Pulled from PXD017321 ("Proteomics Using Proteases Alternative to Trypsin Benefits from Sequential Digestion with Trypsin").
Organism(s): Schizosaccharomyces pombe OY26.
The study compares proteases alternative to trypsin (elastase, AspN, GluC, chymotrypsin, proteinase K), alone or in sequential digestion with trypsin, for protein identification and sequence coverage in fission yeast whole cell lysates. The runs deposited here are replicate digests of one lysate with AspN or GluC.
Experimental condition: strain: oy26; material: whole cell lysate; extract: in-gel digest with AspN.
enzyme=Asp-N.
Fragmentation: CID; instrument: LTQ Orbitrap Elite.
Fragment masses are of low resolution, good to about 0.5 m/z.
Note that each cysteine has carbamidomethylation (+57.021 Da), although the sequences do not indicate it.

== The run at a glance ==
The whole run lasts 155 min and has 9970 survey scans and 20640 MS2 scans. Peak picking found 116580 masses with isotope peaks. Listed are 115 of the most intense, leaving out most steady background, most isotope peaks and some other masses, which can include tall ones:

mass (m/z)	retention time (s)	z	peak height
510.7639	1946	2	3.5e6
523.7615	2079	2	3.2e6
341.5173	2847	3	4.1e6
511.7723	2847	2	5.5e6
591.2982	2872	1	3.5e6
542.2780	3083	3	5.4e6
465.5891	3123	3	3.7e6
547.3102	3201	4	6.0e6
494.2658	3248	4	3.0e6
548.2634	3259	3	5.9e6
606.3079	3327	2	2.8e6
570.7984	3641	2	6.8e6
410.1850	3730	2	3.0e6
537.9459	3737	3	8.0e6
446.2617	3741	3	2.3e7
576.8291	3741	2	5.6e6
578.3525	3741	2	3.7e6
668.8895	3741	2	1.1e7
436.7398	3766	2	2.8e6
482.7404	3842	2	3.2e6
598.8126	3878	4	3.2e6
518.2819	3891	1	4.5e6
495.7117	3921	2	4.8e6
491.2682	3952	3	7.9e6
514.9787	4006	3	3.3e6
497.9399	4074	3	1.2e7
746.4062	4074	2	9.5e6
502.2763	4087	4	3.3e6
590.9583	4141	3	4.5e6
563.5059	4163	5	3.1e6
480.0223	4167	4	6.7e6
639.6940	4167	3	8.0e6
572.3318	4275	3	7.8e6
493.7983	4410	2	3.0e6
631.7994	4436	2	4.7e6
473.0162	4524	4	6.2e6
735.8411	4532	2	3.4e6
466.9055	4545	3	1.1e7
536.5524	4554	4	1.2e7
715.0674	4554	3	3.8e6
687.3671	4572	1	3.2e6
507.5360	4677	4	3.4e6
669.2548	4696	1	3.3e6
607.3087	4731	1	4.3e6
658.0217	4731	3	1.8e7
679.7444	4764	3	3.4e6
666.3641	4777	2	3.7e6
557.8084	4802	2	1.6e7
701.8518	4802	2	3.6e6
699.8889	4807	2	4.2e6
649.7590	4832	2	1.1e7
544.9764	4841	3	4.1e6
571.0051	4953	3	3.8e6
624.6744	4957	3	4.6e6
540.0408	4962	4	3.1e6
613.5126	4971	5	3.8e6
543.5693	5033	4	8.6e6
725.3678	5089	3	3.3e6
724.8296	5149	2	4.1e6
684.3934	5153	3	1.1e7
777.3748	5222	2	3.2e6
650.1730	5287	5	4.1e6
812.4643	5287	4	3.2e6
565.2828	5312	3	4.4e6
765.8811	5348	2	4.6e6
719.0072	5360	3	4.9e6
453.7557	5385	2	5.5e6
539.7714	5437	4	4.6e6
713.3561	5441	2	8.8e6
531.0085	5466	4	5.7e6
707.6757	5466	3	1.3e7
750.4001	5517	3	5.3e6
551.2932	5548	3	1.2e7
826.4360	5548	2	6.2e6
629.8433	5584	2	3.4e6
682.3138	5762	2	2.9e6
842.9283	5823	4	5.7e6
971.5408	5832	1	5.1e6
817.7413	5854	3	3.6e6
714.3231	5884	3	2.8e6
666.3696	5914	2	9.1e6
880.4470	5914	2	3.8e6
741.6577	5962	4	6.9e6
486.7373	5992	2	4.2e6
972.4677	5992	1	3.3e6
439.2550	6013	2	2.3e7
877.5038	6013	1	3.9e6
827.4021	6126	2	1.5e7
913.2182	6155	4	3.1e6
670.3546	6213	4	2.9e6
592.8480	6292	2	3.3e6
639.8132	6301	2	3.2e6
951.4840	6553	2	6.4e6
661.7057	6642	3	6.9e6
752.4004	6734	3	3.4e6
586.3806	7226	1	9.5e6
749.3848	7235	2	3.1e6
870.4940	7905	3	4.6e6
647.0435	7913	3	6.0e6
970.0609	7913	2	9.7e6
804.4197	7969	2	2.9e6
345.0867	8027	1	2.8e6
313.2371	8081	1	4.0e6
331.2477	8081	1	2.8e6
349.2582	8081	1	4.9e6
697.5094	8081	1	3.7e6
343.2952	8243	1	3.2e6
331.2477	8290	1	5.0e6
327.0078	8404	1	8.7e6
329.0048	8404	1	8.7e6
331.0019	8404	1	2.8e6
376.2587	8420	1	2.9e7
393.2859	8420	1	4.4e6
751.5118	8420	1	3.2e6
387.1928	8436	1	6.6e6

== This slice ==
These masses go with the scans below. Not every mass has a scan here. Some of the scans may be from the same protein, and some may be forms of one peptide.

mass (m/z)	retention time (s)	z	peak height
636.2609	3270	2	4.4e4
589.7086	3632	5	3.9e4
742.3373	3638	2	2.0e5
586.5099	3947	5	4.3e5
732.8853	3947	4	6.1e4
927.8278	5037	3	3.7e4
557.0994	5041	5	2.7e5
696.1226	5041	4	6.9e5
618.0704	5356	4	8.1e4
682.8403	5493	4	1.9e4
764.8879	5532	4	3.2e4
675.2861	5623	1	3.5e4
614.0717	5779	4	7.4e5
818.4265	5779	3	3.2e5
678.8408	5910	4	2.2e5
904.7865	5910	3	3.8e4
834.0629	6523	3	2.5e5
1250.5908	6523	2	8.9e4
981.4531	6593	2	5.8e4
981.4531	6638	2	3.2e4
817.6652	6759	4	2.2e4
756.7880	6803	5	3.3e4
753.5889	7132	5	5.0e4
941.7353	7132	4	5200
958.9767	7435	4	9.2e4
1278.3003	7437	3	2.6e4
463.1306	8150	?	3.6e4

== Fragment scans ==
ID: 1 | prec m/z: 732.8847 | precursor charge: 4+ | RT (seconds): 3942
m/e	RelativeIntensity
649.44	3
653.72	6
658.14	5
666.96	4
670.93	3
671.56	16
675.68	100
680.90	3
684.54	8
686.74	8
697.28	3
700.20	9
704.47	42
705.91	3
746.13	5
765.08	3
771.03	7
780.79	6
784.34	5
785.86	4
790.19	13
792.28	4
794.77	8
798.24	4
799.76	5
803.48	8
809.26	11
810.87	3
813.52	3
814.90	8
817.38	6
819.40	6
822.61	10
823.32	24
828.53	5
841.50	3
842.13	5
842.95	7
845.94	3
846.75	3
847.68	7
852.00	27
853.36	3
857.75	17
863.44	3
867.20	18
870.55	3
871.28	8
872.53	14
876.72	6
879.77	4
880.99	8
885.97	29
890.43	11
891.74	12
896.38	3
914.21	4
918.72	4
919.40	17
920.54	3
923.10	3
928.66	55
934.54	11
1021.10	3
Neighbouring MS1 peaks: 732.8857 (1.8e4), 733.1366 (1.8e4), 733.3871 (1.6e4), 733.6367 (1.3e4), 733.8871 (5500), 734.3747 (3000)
Ranking:
  DDAPRAVFPSIVGRPRHHGIMVGMGQK: probable
Assignments: 675.68 is y12++ | 790.19 is b15++ | 863.44 is y8 | 872.53 is b8

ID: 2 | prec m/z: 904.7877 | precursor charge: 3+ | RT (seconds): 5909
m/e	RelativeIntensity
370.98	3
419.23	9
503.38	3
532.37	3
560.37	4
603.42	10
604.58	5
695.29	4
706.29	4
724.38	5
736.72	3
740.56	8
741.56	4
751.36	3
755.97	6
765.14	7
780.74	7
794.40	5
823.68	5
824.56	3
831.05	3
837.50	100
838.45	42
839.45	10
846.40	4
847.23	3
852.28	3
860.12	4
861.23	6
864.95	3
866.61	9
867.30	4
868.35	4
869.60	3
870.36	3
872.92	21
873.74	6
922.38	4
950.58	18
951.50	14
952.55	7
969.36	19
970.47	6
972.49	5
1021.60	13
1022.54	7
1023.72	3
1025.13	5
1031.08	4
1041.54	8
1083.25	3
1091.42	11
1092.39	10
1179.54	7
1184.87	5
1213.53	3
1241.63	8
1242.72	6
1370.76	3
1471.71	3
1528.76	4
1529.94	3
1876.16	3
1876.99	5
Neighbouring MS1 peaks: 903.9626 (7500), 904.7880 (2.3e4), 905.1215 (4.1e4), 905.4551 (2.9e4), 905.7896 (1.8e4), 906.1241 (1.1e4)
Ranking:
  DSGDGVTHTVPIYEGYALPHAIMRL: secure
Assignments: 419.23 is y3 | 532.37 is y4 | 603.42 is y5 | 604.58 is y5 isotope | 740.56 is y6 | 741.56 is y6 isotope | 751.36 is b8-H2O | 837.50 is y7 | 838.45 is y7 isotope | 846.40 is b16++ | 852.28 is b9-H2O | 866.61 is y24+++ | 870.36 is b9 | 872.92 is b17-H2O++ or y15++ | 950.58 is y8 | 969.36 is b10 | 970.47 is b10 isotope | 972.49 is y17++ | 1021.60 is y9 | 1022.54 is y9 isotope | 1041.54 is y18++ | 1091.42 is b21++ or y19++ | 1179.54 is b12 | 1241.63 is y11 | 1242.72 is y11 isotope | 1370.76 is y12 | 1471.71 is b14 | 1528.76 is b15 | 1529.94 is b15 isotope

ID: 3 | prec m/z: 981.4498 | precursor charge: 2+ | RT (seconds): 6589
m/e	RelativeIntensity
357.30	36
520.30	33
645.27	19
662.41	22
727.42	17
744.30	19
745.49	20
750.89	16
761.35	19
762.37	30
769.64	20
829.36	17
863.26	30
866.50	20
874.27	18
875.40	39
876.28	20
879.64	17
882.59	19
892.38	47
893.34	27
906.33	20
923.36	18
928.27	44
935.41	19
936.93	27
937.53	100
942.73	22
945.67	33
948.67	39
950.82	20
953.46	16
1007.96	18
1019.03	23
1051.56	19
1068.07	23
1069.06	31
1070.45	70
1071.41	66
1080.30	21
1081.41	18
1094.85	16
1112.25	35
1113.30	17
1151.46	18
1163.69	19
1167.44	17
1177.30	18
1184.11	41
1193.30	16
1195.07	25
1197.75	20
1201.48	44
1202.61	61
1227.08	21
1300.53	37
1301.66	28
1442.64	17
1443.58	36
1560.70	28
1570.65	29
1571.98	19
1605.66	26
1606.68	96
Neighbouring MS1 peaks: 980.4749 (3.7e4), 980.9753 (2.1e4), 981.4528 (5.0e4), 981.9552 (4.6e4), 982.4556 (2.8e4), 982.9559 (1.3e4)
Ranking:
  DLYGNVVMSGGTTM[+15.9949]YPGIA: probable
Assignments: 357.30 is y4 | 520.30 is y5 | 645.27 is b6-NH3 | 662.41 is b6 | 744.30 is b7-NH3 | 761.35 is b7 | 875.40 is b8-NH3 | 876.28 is b8-NH3 isotope | 892.38 is b8 | 893.34 is b8 isotope | 1070.45 is y11 | 1201.48 is y12 | 1300.53 is y13 | 1301.66 is y13 isotope | 1442.64 is b14 | 1570.65 is y16 | 1605.66 is b15

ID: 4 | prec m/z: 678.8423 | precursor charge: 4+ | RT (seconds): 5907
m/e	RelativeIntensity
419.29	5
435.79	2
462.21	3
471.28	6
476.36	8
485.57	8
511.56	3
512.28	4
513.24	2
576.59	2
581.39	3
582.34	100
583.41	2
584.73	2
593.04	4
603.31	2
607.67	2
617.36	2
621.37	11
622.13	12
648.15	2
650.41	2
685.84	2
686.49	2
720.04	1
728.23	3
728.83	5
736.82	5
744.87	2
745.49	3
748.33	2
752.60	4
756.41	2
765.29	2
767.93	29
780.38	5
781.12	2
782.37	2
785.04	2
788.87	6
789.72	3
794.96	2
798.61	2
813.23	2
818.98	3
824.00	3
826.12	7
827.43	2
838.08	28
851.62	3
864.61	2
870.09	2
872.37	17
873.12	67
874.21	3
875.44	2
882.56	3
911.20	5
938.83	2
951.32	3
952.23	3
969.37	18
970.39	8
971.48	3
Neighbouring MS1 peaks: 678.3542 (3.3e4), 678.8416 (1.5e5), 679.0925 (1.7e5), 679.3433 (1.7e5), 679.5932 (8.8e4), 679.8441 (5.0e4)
Ranking:
  DSGDGVTHTVPIYEGYALPHAIMRL: secure
Assignments: 485.57 is b10++ | 582.34 is y15+++ | 603.31 is y5 | 621.37 is y11++ | 824.00 is y14++ | 872.37 is y15++ | 969.37 is b10 | 970.39 is b10 isotope

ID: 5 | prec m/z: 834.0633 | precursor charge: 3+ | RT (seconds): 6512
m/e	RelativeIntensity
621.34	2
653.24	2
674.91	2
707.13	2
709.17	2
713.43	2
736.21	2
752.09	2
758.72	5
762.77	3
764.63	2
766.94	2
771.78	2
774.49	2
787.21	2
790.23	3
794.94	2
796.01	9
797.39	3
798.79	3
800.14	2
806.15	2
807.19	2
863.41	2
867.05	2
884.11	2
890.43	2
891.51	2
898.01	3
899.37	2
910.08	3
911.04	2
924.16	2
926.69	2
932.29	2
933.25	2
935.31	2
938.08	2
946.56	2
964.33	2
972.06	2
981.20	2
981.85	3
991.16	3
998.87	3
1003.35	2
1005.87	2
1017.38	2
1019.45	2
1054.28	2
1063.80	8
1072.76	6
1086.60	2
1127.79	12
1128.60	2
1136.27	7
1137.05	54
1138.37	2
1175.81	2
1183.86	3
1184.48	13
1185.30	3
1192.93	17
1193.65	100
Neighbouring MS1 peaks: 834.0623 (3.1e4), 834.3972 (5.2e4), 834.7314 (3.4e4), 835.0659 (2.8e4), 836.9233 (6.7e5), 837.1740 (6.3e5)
Ranking:
  DFEQELQTAAQSSSLEKSYELP: probable
Assignments: 1127.79 is b20-H2O++ | 1192.93 is y21++ or b21++

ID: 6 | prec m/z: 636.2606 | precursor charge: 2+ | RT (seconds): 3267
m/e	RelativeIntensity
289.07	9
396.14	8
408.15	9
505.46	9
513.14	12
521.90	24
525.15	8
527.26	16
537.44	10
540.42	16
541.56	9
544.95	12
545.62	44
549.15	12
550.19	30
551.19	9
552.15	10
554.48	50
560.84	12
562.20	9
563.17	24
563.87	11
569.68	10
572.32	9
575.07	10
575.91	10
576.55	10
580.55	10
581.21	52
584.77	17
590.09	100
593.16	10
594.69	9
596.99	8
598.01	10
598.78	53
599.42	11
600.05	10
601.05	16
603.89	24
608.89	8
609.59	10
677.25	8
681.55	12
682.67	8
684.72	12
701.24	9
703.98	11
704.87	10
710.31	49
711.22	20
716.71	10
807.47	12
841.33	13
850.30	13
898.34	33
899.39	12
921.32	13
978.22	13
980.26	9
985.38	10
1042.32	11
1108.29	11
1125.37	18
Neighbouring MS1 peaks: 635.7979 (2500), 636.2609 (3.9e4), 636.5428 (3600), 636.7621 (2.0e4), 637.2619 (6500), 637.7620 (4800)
Ranking:
  DNGSGMCKAGFAG: secure
Assignments: 521.90 is y11++ | 550.19 is y6 | 551.19 is y6 isotope | 562.20 is b6 | 598.78 is b12++ | 710.31 is y7 | 711.22 is y7 isotope | 841.33 is y8 | 850.30 is b8 | 898.34 is y9 | 899.39 is y9 isotope | 921.32 is b9 | 985.38 is y10 | 1042.32 is y11 | 1125.37 is b11

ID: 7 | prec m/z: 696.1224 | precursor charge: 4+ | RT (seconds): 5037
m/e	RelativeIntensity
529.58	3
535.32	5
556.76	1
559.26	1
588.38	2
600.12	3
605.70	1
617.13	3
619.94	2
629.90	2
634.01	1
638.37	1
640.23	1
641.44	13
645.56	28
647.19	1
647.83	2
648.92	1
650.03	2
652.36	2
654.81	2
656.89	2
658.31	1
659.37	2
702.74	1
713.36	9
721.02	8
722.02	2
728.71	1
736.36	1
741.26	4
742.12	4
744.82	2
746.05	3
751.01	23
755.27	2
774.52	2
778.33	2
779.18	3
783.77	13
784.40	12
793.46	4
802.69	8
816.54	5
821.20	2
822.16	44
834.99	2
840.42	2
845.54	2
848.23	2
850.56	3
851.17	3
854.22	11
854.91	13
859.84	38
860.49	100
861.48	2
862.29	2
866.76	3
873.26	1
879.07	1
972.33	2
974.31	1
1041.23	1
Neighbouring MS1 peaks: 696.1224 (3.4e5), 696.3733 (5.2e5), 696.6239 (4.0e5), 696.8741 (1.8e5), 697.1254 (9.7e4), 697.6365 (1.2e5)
Ranking:
  DEAQSKRGILTLKYPIEHGIVNNW: secure
Assignments: 641.44 is b6-H2O | 645.56 is y5 | 656.89 is b12++ | 659.37 is b6 | 713.36 is b19+++ | 721.02 is b13++ | 751.01 is b20+++ or y19+++ | 783.77 is b21+++ or y13-NH3++ | 802.69 is b14++ | 822.16 is b22+++ | 851.17 is b15++ | 859.84 is b23+++

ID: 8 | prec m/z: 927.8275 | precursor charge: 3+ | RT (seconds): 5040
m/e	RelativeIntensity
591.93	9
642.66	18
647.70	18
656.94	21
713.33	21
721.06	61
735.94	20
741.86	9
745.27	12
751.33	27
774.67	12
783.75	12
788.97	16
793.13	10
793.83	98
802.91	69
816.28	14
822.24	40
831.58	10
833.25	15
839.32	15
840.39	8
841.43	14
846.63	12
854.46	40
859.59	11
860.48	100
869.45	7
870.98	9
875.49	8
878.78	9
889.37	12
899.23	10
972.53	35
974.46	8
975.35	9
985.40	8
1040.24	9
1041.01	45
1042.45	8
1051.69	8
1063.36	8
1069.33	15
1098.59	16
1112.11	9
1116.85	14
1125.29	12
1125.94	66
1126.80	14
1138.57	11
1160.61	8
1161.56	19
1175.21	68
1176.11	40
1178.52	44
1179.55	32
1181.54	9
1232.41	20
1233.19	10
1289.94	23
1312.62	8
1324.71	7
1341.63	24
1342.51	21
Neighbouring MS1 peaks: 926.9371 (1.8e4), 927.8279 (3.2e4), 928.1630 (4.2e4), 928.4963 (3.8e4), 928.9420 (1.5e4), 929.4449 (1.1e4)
Same neutral mass as scan 7, at another charge and at about the same time. Recurring here: that scan's b12++, b13++ and b14++.
Ranking:
  DEAQSKRGILTLKYPIEHGIVNNW: secure
Assignments: 656.94 is b12++ | 721.06 is b13++ | 802.91 is b14++ | 839.32 is y7 | 840.39 is y7 isotope | 854.46 is b8-H2O | 972.53 is b17++ | 985.40 is b9 | 1041.01 is b18++ | 1063.36 is y9-H2O | 1069.33 is b19++ | 1098.59 is b10 | 1125.94 is b20++ or y19++ | 1175.21 is b21++ | 1178.52 is y10 | 1179.55 is y10 isotope | 1181.54 is b11-H2O | 1232.41 is b22++ | 1312.62 is b12 | 1341.63 is y11 | 1342.51 is y11 isotope

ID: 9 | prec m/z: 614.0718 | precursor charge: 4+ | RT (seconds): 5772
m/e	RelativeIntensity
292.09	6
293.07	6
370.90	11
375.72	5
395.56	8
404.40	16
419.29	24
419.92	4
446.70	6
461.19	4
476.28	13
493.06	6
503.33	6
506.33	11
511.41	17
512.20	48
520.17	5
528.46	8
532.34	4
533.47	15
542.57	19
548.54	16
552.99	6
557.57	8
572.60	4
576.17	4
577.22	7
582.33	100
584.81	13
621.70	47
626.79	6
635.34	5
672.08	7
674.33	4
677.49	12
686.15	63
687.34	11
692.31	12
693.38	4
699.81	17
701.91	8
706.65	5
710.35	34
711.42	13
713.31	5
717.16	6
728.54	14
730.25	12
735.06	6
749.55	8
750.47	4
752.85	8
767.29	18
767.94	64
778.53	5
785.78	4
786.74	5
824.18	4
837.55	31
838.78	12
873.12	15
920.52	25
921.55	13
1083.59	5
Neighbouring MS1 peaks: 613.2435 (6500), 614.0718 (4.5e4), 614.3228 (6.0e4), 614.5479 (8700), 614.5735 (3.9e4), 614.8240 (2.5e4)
Against scan 4, the neutral mass is about 259.08 Da lighter. Recurring here: that scan's y11++, y14++ and y15+++. Moved by the same mass: scan 4's b10 to 710.35 (b7 here).
Ranking:
  DGVTHTVPIYEGYALPHAIMRL: secure
Assignments: 370.90 is y6++ | 404.40 is b8++ | 419.29 is y3 | 511.41 is y9++ | 512.20 is y13+++ | 532.34 is y4 | 542.57 is b10++ | 582.33 is y15+++ | 621.70 is y11++ | 635.34 is b12++ | 686.15 is y12++ | 692.31 is b7-H2O | 693.38 is b7-H2O isotope | 710.35 is b7 | 711.42 is b7 isotope | 752.85 is b14++ | 767.29 is y13++ | 824.18 is y14++ | 837.55 is y7 | 920.52 is b9 | 921.55 is b9 isotope

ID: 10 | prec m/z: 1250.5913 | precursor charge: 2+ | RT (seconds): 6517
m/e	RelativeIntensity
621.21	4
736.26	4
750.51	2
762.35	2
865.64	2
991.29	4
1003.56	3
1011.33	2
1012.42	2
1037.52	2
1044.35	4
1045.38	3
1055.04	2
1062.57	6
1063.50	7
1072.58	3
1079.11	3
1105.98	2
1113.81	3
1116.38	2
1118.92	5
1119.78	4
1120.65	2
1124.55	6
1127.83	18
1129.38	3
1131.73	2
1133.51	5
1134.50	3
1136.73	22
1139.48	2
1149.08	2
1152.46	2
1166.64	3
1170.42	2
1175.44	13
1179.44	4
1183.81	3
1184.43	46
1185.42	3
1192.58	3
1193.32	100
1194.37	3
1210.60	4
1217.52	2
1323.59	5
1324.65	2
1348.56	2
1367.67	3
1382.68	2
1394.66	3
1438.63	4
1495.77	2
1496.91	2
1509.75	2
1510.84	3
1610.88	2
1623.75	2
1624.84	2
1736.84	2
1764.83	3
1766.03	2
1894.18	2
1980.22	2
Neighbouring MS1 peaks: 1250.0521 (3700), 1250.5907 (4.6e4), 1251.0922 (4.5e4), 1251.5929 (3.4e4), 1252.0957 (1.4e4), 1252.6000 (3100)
Ranking:
  DFEQELQTAAQSSSLEKSYELP: secure
Assignments: 621.21 is a5 | 736.26 is y6 | 762.35 is b6 | 991.29 is b8 | 1044.35 is b9-H2O | 1055.04 is y19++ | 1062.57 is b9 | 1116.38 is b10-NH3 | 1127.83 is b20-H2O++ or b20-NH3++ | 1133.51 is b10 | 1136.73 is b20++ | 1152.46 is y10 | 1193.32 is y21++ or b21++ | 1348.56 is b12 | 1367.67 is y12 | 1438.63 is y13 | 1509.75 is y14 | 1764.83 is b16 | 1766.03 is b16 isotope

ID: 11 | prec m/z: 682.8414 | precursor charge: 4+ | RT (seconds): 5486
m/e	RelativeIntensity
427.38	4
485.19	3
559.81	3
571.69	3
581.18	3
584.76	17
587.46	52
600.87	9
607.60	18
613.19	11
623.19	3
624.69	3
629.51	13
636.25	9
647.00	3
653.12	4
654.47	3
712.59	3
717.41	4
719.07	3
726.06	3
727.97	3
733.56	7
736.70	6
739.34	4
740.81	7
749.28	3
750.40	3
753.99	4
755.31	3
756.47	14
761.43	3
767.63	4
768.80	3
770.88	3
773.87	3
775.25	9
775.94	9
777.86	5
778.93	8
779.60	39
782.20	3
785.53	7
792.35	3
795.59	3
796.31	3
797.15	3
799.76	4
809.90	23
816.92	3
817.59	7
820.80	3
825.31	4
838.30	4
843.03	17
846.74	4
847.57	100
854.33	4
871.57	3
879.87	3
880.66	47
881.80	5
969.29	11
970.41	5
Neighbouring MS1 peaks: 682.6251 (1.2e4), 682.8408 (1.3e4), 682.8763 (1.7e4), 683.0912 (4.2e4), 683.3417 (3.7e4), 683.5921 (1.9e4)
Relative to scan 4, the neutral mass is about 16.00 Da heavier. The peaks in common include scan 4's b10. Shifted by that mass, divided by the ion's charge: that scan's y11++ to 629.51, y15++ to 880.66, y15+++ to 587.46.
Ranking:
  DSGDGVTHTVPIYEGYALPHAIM[+15.9949]RL: secure
Assignments: 587.46 is y15+++ | 600.87 is y10++ | 629.51 is y11++ | 756.47 is y6 | 775.25 is y13++ | 843.03 is y23+++ | 880.66 is y15++ | 969.29 is b10 | 970.41 is b10 isotope

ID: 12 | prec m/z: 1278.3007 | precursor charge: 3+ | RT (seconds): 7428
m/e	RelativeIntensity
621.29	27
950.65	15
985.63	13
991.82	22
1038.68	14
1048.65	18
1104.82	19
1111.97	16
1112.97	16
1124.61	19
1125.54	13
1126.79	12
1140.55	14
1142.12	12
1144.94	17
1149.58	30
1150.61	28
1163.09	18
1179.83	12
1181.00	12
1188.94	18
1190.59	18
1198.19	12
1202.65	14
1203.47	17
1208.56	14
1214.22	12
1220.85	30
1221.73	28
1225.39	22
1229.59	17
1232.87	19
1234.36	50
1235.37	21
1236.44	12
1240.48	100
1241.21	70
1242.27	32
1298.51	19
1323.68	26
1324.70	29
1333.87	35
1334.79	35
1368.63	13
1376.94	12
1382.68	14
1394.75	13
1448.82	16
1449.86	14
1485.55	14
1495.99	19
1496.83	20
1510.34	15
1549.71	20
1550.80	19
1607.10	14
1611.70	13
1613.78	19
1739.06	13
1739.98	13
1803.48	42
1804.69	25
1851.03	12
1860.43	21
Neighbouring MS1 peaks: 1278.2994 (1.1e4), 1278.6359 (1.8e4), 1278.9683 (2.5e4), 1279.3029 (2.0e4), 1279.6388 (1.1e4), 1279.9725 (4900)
Ranking:
  DIKEKLCYVALDFEQELQTAAQSSSLEKSYELP: probable
Assignments: 991.82 is b16++ | 1149.58 is b9 | 1150.61 is b9 isotope | 1198.19 is b20++ | 1220.85 is b10 | 1221.73 is b10 isotope | 1333.87 is b11 | 1448.82 is b12 | 1449.86 is b12 isotope | 1549.71 is b27++ | 1613.78 is b28++ | 1739.06 is y16 or y30++

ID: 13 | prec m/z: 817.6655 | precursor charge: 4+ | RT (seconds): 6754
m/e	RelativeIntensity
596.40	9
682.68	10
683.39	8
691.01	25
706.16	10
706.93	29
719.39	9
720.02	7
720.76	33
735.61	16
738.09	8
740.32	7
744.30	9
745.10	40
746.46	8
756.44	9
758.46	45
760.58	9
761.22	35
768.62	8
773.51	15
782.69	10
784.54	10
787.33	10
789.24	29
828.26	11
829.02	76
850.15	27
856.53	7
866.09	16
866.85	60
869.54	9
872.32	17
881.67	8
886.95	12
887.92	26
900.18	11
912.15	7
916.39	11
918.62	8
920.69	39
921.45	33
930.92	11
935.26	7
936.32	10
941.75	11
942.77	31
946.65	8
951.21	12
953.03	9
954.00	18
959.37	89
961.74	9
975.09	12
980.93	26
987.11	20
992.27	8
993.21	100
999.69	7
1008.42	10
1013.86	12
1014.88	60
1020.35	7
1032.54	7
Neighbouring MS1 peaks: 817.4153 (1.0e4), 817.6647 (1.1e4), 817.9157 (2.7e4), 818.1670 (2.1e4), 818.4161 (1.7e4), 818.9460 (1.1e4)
Ranking:
  DLTDYLM[+15.9949]KILMERGYTFSTTAEREIVR: uncertain
  DLTDYLMKILM[+15.9949]ERGYTFSTTAEREIVR: outside chance
Assignments, assuming the first: 720.76 is y18+++ | 758.46 is y19+++ | 872.32 is y7

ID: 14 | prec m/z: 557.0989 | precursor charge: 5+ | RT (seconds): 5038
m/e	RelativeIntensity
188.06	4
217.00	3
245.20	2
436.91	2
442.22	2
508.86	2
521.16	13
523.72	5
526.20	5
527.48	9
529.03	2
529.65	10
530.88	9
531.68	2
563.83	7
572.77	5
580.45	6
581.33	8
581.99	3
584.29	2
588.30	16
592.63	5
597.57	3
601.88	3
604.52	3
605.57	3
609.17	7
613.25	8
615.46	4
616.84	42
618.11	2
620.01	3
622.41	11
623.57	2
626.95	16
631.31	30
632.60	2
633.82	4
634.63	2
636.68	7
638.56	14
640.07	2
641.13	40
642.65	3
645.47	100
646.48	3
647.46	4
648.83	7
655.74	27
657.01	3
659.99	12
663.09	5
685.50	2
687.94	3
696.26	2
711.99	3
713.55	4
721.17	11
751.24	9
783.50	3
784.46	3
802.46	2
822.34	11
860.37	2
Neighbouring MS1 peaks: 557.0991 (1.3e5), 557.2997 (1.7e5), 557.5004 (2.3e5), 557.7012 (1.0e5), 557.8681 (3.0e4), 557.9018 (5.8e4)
Same neutral mass as scan 7, in a different charge state and at about the same time. Recurring here: scan 7's b13++, b14++ and y5.
Ranking:
  DEAQSKRGILTLKYPIEHGIVNNW: probable
Assignments: 245.20 is b2 | 631.31 is a6 or y16-H2O+++ | 645.47 is y5 | 646.48 is y5 isotope | 721.17 is b13++ | 751.24 is y19+++ or b20+++ | 802.46 is b14++ | 822.34 is y7-NH3

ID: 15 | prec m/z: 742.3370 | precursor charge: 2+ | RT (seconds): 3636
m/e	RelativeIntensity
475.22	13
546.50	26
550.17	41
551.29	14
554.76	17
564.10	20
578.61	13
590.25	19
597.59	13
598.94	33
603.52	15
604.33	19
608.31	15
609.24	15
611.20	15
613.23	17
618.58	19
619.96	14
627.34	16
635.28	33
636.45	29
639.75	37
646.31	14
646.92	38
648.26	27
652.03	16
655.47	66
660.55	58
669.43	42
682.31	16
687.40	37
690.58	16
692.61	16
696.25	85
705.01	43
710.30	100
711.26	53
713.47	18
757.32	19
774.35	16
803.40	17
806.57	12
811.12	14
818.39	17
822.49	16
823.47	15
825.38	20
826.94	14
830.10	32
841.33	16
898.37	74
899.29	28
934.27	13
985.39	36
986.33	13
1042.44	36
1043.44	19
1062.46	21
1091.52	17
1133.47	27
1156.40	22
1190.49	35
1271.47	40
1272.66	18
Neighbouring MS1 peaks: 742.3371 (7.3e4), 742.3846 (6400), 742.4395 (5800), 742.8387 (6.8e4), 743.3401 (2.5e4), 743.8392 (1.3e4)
Against scan 6, the neutral mass is about 212.15 Da heavier. The peaks in common include that scan's y6, y7, y8, y9, y10 and y11. Shifted by that mass, divided by the ion's charge: that scan's b6 to 774.35 (b8 here), b8 to 1062.46 (b10 here), b9 to 1133.47 (b11 here), b12++ to 705.01 (b14++ here).
Ranking:
  VIDNGSGMCKAGFAG: secure
Assignments: 550.17 is y6 | 551.29 is y6 isotope | 669.43 is b13++ | 705.01 is b14++ | 710.30 is y7 | 711.26 is y7 isotope | 757.32 is b8-NH3 | 774.35 is b8 | 841.33 is y8 | 898.37 is y9 | 899.29 is y9 isotope | 934.27 is b9 | 985.39 is y10 | 986.33 is y10 isotope | 1042.44 is y11 | 1043.44 is y11 isotope | 1062.46 is b10 | 1133.47 is b11 | 1156.40 is y12 | 1190.49 is b12 | 1271.47 is y13 | 1272.66 is y13 isotope

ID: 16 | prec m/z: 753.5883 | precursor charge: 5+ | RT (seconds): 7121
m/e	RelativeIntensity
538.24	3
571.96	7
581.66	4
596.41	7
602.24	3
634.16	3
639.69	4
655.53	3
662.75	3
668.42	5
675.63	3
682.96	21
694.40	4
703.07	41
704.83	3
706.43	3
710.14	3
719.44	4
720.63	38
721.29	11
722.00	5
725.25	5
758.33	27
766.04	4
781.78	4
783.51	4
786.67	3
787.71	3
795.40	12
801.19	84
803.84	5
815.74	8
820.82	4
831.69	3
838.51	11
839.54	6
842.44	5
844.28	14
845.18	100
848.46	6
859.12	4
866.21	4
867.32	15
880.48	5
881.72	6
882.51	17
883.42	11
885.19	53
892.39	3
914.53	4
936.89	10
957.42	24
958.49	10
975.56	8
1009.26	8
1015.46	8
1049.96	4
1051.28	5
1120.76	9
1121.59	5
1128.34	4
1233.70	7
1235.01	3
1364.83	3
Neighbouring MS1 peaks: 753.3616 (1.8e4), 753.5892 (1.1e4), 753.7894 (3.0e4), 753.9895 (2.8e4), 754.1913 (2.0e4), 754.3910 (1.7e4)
Ranking:
  DLAGRDLTDYLMKILMERGYTFSTTAEREIVR: probable
Assignments: 682.96 is b12++ or y17+++ | 720.63 is y18+++ | 758.33 is y19+++ | 783.51 is y6-H2O | 801.19 is y6 or y20+++ | 815.74 is y14++ | 842.44 is b8 | 882.51 is y22+++ | 936.89 is y23+++ | 957.42 is b9 | 958.49 is b9 isotope | 1120.76 is b10 or b29-H2O+++ | 1233.70 is b11 | 1364.83 is b12

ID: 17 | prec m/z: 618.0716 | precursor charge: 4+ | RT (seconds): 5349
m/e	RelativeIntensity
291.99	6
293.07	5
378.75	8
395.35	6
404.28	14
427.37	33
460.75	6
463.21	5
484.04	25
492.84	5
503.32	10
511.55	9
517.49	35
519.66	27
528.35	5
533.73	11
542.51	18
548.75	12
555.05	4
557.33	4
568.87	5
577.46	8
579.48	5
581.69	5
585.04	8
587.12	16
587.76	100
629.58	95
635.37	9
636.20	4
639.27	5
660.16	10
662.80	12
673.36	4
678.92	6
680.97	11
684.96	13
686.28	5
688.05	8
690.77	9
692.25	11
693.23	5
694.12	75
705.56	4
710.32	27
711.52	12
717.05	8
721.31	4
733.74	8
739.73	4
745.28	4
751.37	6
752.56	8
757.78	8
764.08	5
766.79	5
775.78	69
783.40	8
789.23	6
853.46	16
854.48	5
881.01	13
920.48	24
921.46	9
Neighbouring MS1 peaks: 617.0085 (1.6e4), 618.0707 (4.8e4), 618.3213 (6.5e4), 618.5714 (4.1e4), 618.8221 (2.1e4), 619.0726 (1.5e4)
Relative to scan 9, the neutral mass is about 16.00 Da heavier. Shared peaks include that scan's b7, b8++, b9, b10++, b12++ and b14++. Moved by the same mass, divided by the ion's charge: scan 9's y7 to 853.46, y11++ to 629.58, y12++ to 694.12, y13++ to 775.78, y13+++ to 517.49.
Ranking:
  DGVTHTVPIYEGYALPHAIM[+15.9949]RL: secure
Assignments: 404.28 is b8++ | 427.37 is y7++ | 484.04 is y8++ | 517.49 is y13+++ | 542.51 is b10++ | 587.76 is y15+++ | 629.58 is y11++ | 635.37 is b12++ | 684.96 is y12-H2O++ | 692.25 is b7-H2O | 693.23 is b7-H2O isotope | 694.12 is y12++ | 710.32 is b7 | 711.52 is b7 isotope | 717.05 is b13++ | 752.56 is b14++ | 775.78 is y13++ | 853.46 is y7 | 854.48 is y7 isotope | 920.48 is b9 | 921.46 is b9 isotope

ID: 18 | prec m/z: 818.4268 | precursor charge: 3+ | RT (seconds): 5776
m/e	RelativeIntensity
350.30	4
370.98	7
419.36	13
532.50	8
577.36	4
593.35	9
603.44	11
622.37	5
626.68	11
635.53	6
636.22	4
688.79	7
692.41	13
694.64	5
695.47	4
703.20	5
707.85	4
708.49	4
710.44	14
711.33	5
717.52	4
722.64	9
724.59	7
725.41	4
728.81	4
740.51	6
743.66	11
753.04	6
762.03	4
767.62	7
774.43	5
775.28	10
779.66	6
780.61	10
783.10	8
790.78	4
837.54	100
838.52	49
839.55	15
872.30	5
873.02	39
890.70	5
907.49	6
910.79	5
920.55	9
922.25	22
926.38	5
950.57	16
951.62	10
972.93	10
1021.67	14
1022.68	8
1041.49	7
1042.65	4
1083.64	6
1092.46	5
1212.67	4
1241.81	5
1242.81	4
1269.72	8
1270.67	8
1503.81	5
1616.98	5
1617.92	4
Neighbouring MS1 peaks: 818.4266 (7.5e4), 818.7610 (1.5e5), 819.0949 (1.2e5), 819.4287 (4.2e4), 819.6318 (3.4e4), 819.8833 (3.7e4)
The same neutral mass as scan 9, in a different charge state and at about the same time. The peaks in common include scan 9's b7, b9, b12++, y3, y4, y6++, y7 and y13++.
Ranking:
  DGVTHTVPIYEGYALPHAIMRL: secure
Assignments: 370.98 is y6++ | 419.36 is y3 | 532.50 is y4 | 593.35 is b6-H2O | 603.44 is y5 | 635.53 is b12++ | 692.41 is b7-H2O | 710.44 is b7 | 711.33 is b7 isotope | 740.51 is y6 | 743.66 is b14-H2O++ | 767.62 is y13++ | 837.54 is y7 | 838.52 is y7 isotope | 920.55 is b9 | 922.25 is y16++ | 950.57 is y8 | 951.62 is y8 isotope | 972.93 is y17++ | 1021.67 is y9 | 1022.68 is y9 isotope | 1212.67 is b11 | 1241.81 is y11 | 1242.81 is y11 isotope | 1269.72 is b12 | 1270.67 is b12 isotope | 1503.81 is b14 | 1616.98 is b15 | 1617.92 is b15 isotope

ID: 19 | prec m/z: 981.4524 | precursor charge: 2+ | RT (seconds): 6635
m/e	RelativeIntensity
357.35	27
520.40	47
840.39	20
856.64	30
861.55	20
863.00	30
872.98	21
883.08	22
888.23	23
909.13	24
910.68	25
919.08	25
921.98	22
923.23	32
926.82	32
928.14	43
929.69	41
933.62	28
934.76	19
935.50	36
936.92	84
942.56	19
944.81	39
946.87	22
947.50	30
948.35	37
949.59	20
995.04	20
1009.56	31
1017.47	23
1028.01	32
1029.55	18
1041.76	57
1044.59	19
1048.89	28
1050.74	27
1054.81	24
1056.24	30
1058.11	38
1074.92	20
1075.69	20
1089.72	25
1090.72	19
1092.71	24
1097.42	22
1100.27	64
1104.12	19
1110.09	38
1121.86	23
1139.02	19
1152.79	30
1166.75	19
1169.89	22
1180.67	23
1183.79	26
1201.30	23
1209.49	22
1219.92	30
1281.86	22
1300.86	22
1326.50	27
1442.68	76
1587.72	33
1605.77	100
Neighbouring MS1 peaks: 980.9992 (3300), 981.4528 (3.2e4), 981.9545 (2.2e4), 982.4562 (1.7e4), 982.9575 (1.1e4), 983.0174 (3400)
Same precursor as scan 3. A modification may sit on another residue here, which would move the fragments between the two sites. The peaks in common include that scan's b14, b15, y4, y5 and y13.
Ranking:
  DLYGNVVM[+15.9949]SGGTTMYPGIA: probable
Assignments: 357.35 is y4 | 520.40 is y5 | 910.68 is y9 | 1300.86 is y13 | 1442.68 is b14 | 1587.72 is b15-H2O | 1605.77 is b15

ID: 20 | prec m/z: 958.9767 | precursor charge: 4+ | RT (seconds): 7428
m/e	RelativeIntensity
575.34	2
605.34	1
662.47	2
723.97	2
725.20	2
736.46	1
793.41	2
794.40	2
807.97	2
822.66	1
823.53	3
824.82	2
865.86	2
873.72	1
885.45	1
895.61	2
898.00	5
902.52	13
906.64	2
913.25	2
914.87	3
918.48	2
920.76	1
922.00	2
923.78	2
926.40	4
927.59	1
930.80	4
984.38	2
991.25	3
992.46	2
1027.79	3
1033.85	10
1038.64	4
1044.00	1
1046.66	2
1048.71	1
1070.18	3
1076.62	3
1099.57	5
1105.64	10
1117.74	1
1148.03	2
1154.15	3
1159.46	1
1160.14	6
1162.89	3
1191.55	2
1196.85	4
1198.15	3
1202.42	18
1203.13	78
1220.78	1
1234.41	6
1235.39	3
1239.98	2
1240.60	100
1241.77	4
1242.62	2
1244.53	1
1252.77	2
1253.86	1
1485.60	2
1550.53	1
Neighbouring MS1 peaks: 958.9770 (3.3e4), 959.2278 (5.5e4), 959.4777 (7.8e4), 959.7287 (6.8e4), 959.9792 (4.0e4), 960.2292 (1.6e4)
Ranking:
  DIKEKLCYVALDFEQELQTAAQSSSLEKSYELP: probable
Assignments: 926.40 is y17++ | 1162.89 is b19++ | 1198.15 is b20++ | 1202.42 is y31+++ or b31+++

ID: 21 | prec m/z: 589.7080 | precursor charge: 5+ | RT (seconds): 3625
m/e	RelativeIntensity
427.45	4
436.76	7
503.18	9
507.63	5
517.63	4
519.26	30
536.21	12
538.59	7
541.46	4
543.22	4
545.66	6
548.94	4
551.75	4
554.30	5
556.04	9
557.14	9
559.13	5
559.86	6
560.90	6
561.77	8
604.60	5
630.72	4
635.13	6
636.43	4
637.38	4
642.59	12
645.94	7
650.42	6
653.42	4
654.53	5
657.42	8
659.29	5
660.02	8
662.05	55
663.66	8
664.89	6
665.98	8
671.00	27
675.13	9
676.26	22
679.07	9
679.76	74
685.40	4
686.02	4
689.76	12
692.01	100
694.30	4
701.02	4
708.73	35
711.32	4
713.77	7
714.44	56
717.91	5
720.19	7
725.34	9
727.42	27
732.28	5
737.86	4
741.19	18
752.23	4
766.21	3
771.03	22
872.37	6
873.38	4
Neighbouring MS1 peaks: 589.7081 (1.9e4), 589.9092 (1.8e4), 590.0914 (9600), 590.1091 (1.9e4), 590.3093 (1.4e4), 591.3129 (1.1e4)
Ranking:
  DDAPRAVFPSIVGRPRHHGIMVGM[+15.9949]GQK: favoured
  DDAPRAVFPSIVGRPRHHGIM[+15.9949]VGMGQK: outside chance
Assignments, assuming the first: 519.26 is y5-NH3 | 536.21 is y5 | 663.66 is b13++ | 692.01 is y19+++ | 725.34 is b7 | 771.03 is b21+++ | 872.37 is b8

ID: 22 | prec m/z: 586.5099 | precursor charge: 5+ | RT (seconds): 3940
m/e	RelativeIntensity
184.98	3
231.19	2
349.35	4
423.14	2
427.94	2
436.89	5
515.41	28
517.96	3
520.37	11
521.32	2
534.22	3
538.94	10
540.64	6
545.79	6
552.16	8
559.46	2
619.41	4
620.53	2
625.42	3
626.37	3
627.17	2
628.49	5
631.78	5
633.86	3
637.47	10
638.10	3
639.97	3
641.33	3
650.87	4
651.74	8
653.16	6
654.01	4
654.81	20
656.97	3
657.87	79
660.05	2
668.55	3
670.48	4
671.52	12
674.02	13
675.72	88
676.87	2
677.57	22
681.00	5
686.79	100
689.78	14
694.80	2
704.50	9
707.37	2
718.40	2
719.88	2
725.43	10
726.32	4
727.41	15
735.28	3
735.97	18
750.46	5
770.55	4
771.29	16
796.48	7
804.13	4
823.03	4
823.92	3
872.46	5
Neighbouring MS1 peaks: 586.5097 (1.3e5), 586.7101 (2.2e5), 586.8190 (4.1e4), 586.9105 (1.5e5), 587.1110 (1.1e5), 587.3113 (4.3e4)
Ranking:
  DDAPRAVFPSIVGRPRHHGIMVGMGQK: secure
Assignments: 231.19 is b2 | 520.37 is y5 | 521.32 is y5 isotope | 619.41 is y6 | 620.53 is y6 isotope | 675.72 is y12++ | 686.79 is y19+++ | 689.78 is b19+++ | 707.37 is b7-H2O | 725.43 is b7 | 726.32 is b7 isotope | 727.41 is b20+++ | 750.46 is y7 | 872.46 is b8

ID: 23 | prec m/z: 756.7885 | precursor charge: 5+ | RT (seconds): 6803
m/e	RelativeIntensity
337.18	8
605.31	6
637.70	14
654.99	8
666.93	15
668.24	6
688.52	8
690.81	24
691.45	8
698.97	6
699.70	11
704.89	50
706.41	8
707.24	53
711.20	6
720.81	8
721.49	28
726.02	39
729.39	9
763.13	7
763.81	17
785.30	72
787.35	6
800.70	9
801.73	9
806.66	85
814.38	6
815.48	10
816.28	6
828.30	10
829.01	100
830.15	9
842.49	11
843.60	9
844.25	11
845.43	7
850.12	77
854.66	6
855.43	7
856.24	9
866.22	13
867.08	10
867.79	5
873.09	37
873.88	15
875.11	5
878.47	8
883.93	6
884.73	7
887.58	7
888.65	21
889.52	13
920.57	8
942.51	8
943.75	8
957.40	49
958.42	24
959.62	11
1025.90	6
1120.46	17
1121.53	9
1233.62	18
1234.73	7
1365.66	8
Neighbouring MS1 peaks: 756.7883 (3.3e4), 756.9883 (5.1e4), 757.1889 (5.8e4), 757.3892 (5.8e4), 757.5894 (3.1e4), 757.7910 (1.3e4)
Compared with scan 16, this peptide measures about 16.00 Da heavier. Shared peaks include that scan's b8, b9, b11 and y14++. Shifted by that mass, divided by the ion's charge: scan 16's y22+++ to 887.58.
Ranking:
  DLAGRDLTDYLM[+15.9949]KILMERGYTFSTTAEREIVR: favoured
  DLAGRDLTDYLMKILM[+15.9949]ERGYTFSTTAEREIVR: outside chance
Assignments, assuming the first: 654.99 is y11++ | 690.81 is b12++ | 814.38 is a8 | 815.48 is y14++ | 842.49 is b8 | 850.12 is y21+++ | 855.43 is y7-NH3 | 887.58 is y22+++ | 957.40 is b9 | 958.42 is b9 isotope | 1120.46 is b10 | 1121.53 is b10 isotope | 1233.62 is b11 | 1234.73 is b11 isotope

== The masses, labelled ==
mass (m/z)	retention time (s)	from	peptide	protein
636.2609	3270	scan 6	DNGSGMCKAGFAG	act1
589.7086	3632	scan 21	DDAPRAVFPSIVGRPRHHGIMVGM[+15.9949]GQK (site uncertain)	act1
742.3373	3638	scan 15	VIDNGSGMCKAGFAG	act1
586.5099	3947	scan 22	DDAPRAVFPSIVGRPRHHGIMVGMGQK	act1
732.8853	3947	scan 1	DDAPRAVFPSIVGRPRHHGIMVGMGQK	act1
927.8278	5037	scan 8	DEAQSKRGILTLKYPIEHGIVNNW	act1
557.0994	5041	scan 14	DEAQSKRGILTLKYPIEHGIVNNW	act1
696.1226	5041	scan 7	DEAQSKRGILTLKYPIEHGIVNNW	act1
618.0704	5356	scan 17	DGVTHTVPIYEGYALPHAIM[+15.9949]RL	act1
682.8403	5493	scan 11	DSGDGVTHTVPIYEGYALPHAIM[+15.9949]RL	act1
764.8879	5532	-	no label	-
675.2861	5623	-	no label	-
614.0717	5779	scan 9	DGVTHTVPIYEGYALPHAIMRL	act1
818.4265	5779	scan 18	DGVTHTVPIYEGYALPHAIMRL	act1
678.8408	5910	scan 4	DSGDGVTHTVPIYEGYALPHAIMRL	act1
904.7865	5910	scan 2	DSGDGVTHTVPIYEGYALPHAIMRL	act1
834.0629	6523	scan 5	DFEQELQTAAQSSSLEKSYELP	act1
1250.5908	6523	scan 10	DFEQELQTAAQSSSLEKSYELP	act1
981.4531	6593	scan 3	DLYGNVVMSGGTTM[+15.9949]YPGIA	act1
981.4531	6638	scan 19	DLYGNVVM[+15.9949]SGGTTMYPGIA	act1
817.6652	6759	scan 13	DLTDYLM[+15.9949]KILMERGYTFSTTAEREIVR (site uncertain)	act1
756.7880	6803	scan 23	DLAGRDLTDYLM[+15.9949]KILMERGYTFSTTAEREIVR (site uncertain)	act1
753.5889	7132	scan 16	DLAGRDLTDYLMKILMERGYTFSTTAEREIVR	act1
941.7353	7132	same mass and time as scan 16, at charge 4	DLAGRDLTDYLMKILMERGYTFSTTAEREIVR	act1
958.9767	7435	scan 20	DIKEKLCYVALDFEQELQTAAQSSSLEKSYELP	act1
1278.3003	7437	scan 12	DIKEKLCYVALDFEQELQTAAQSSSLEKSYELP	act1
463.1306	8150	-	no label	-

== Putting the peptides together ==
- Scans 1, 2, 3, 4, 5, 6, 7, 8, 9, 10, 11, 12, 13, 14, 15, 16, 17, 18, 19, 20, 21, 22 and 23: 11 peptides of Actin (act1, P10989). These scans cover residues 9-50, 56-79, 154-243 and 292-310 of its 375 residues.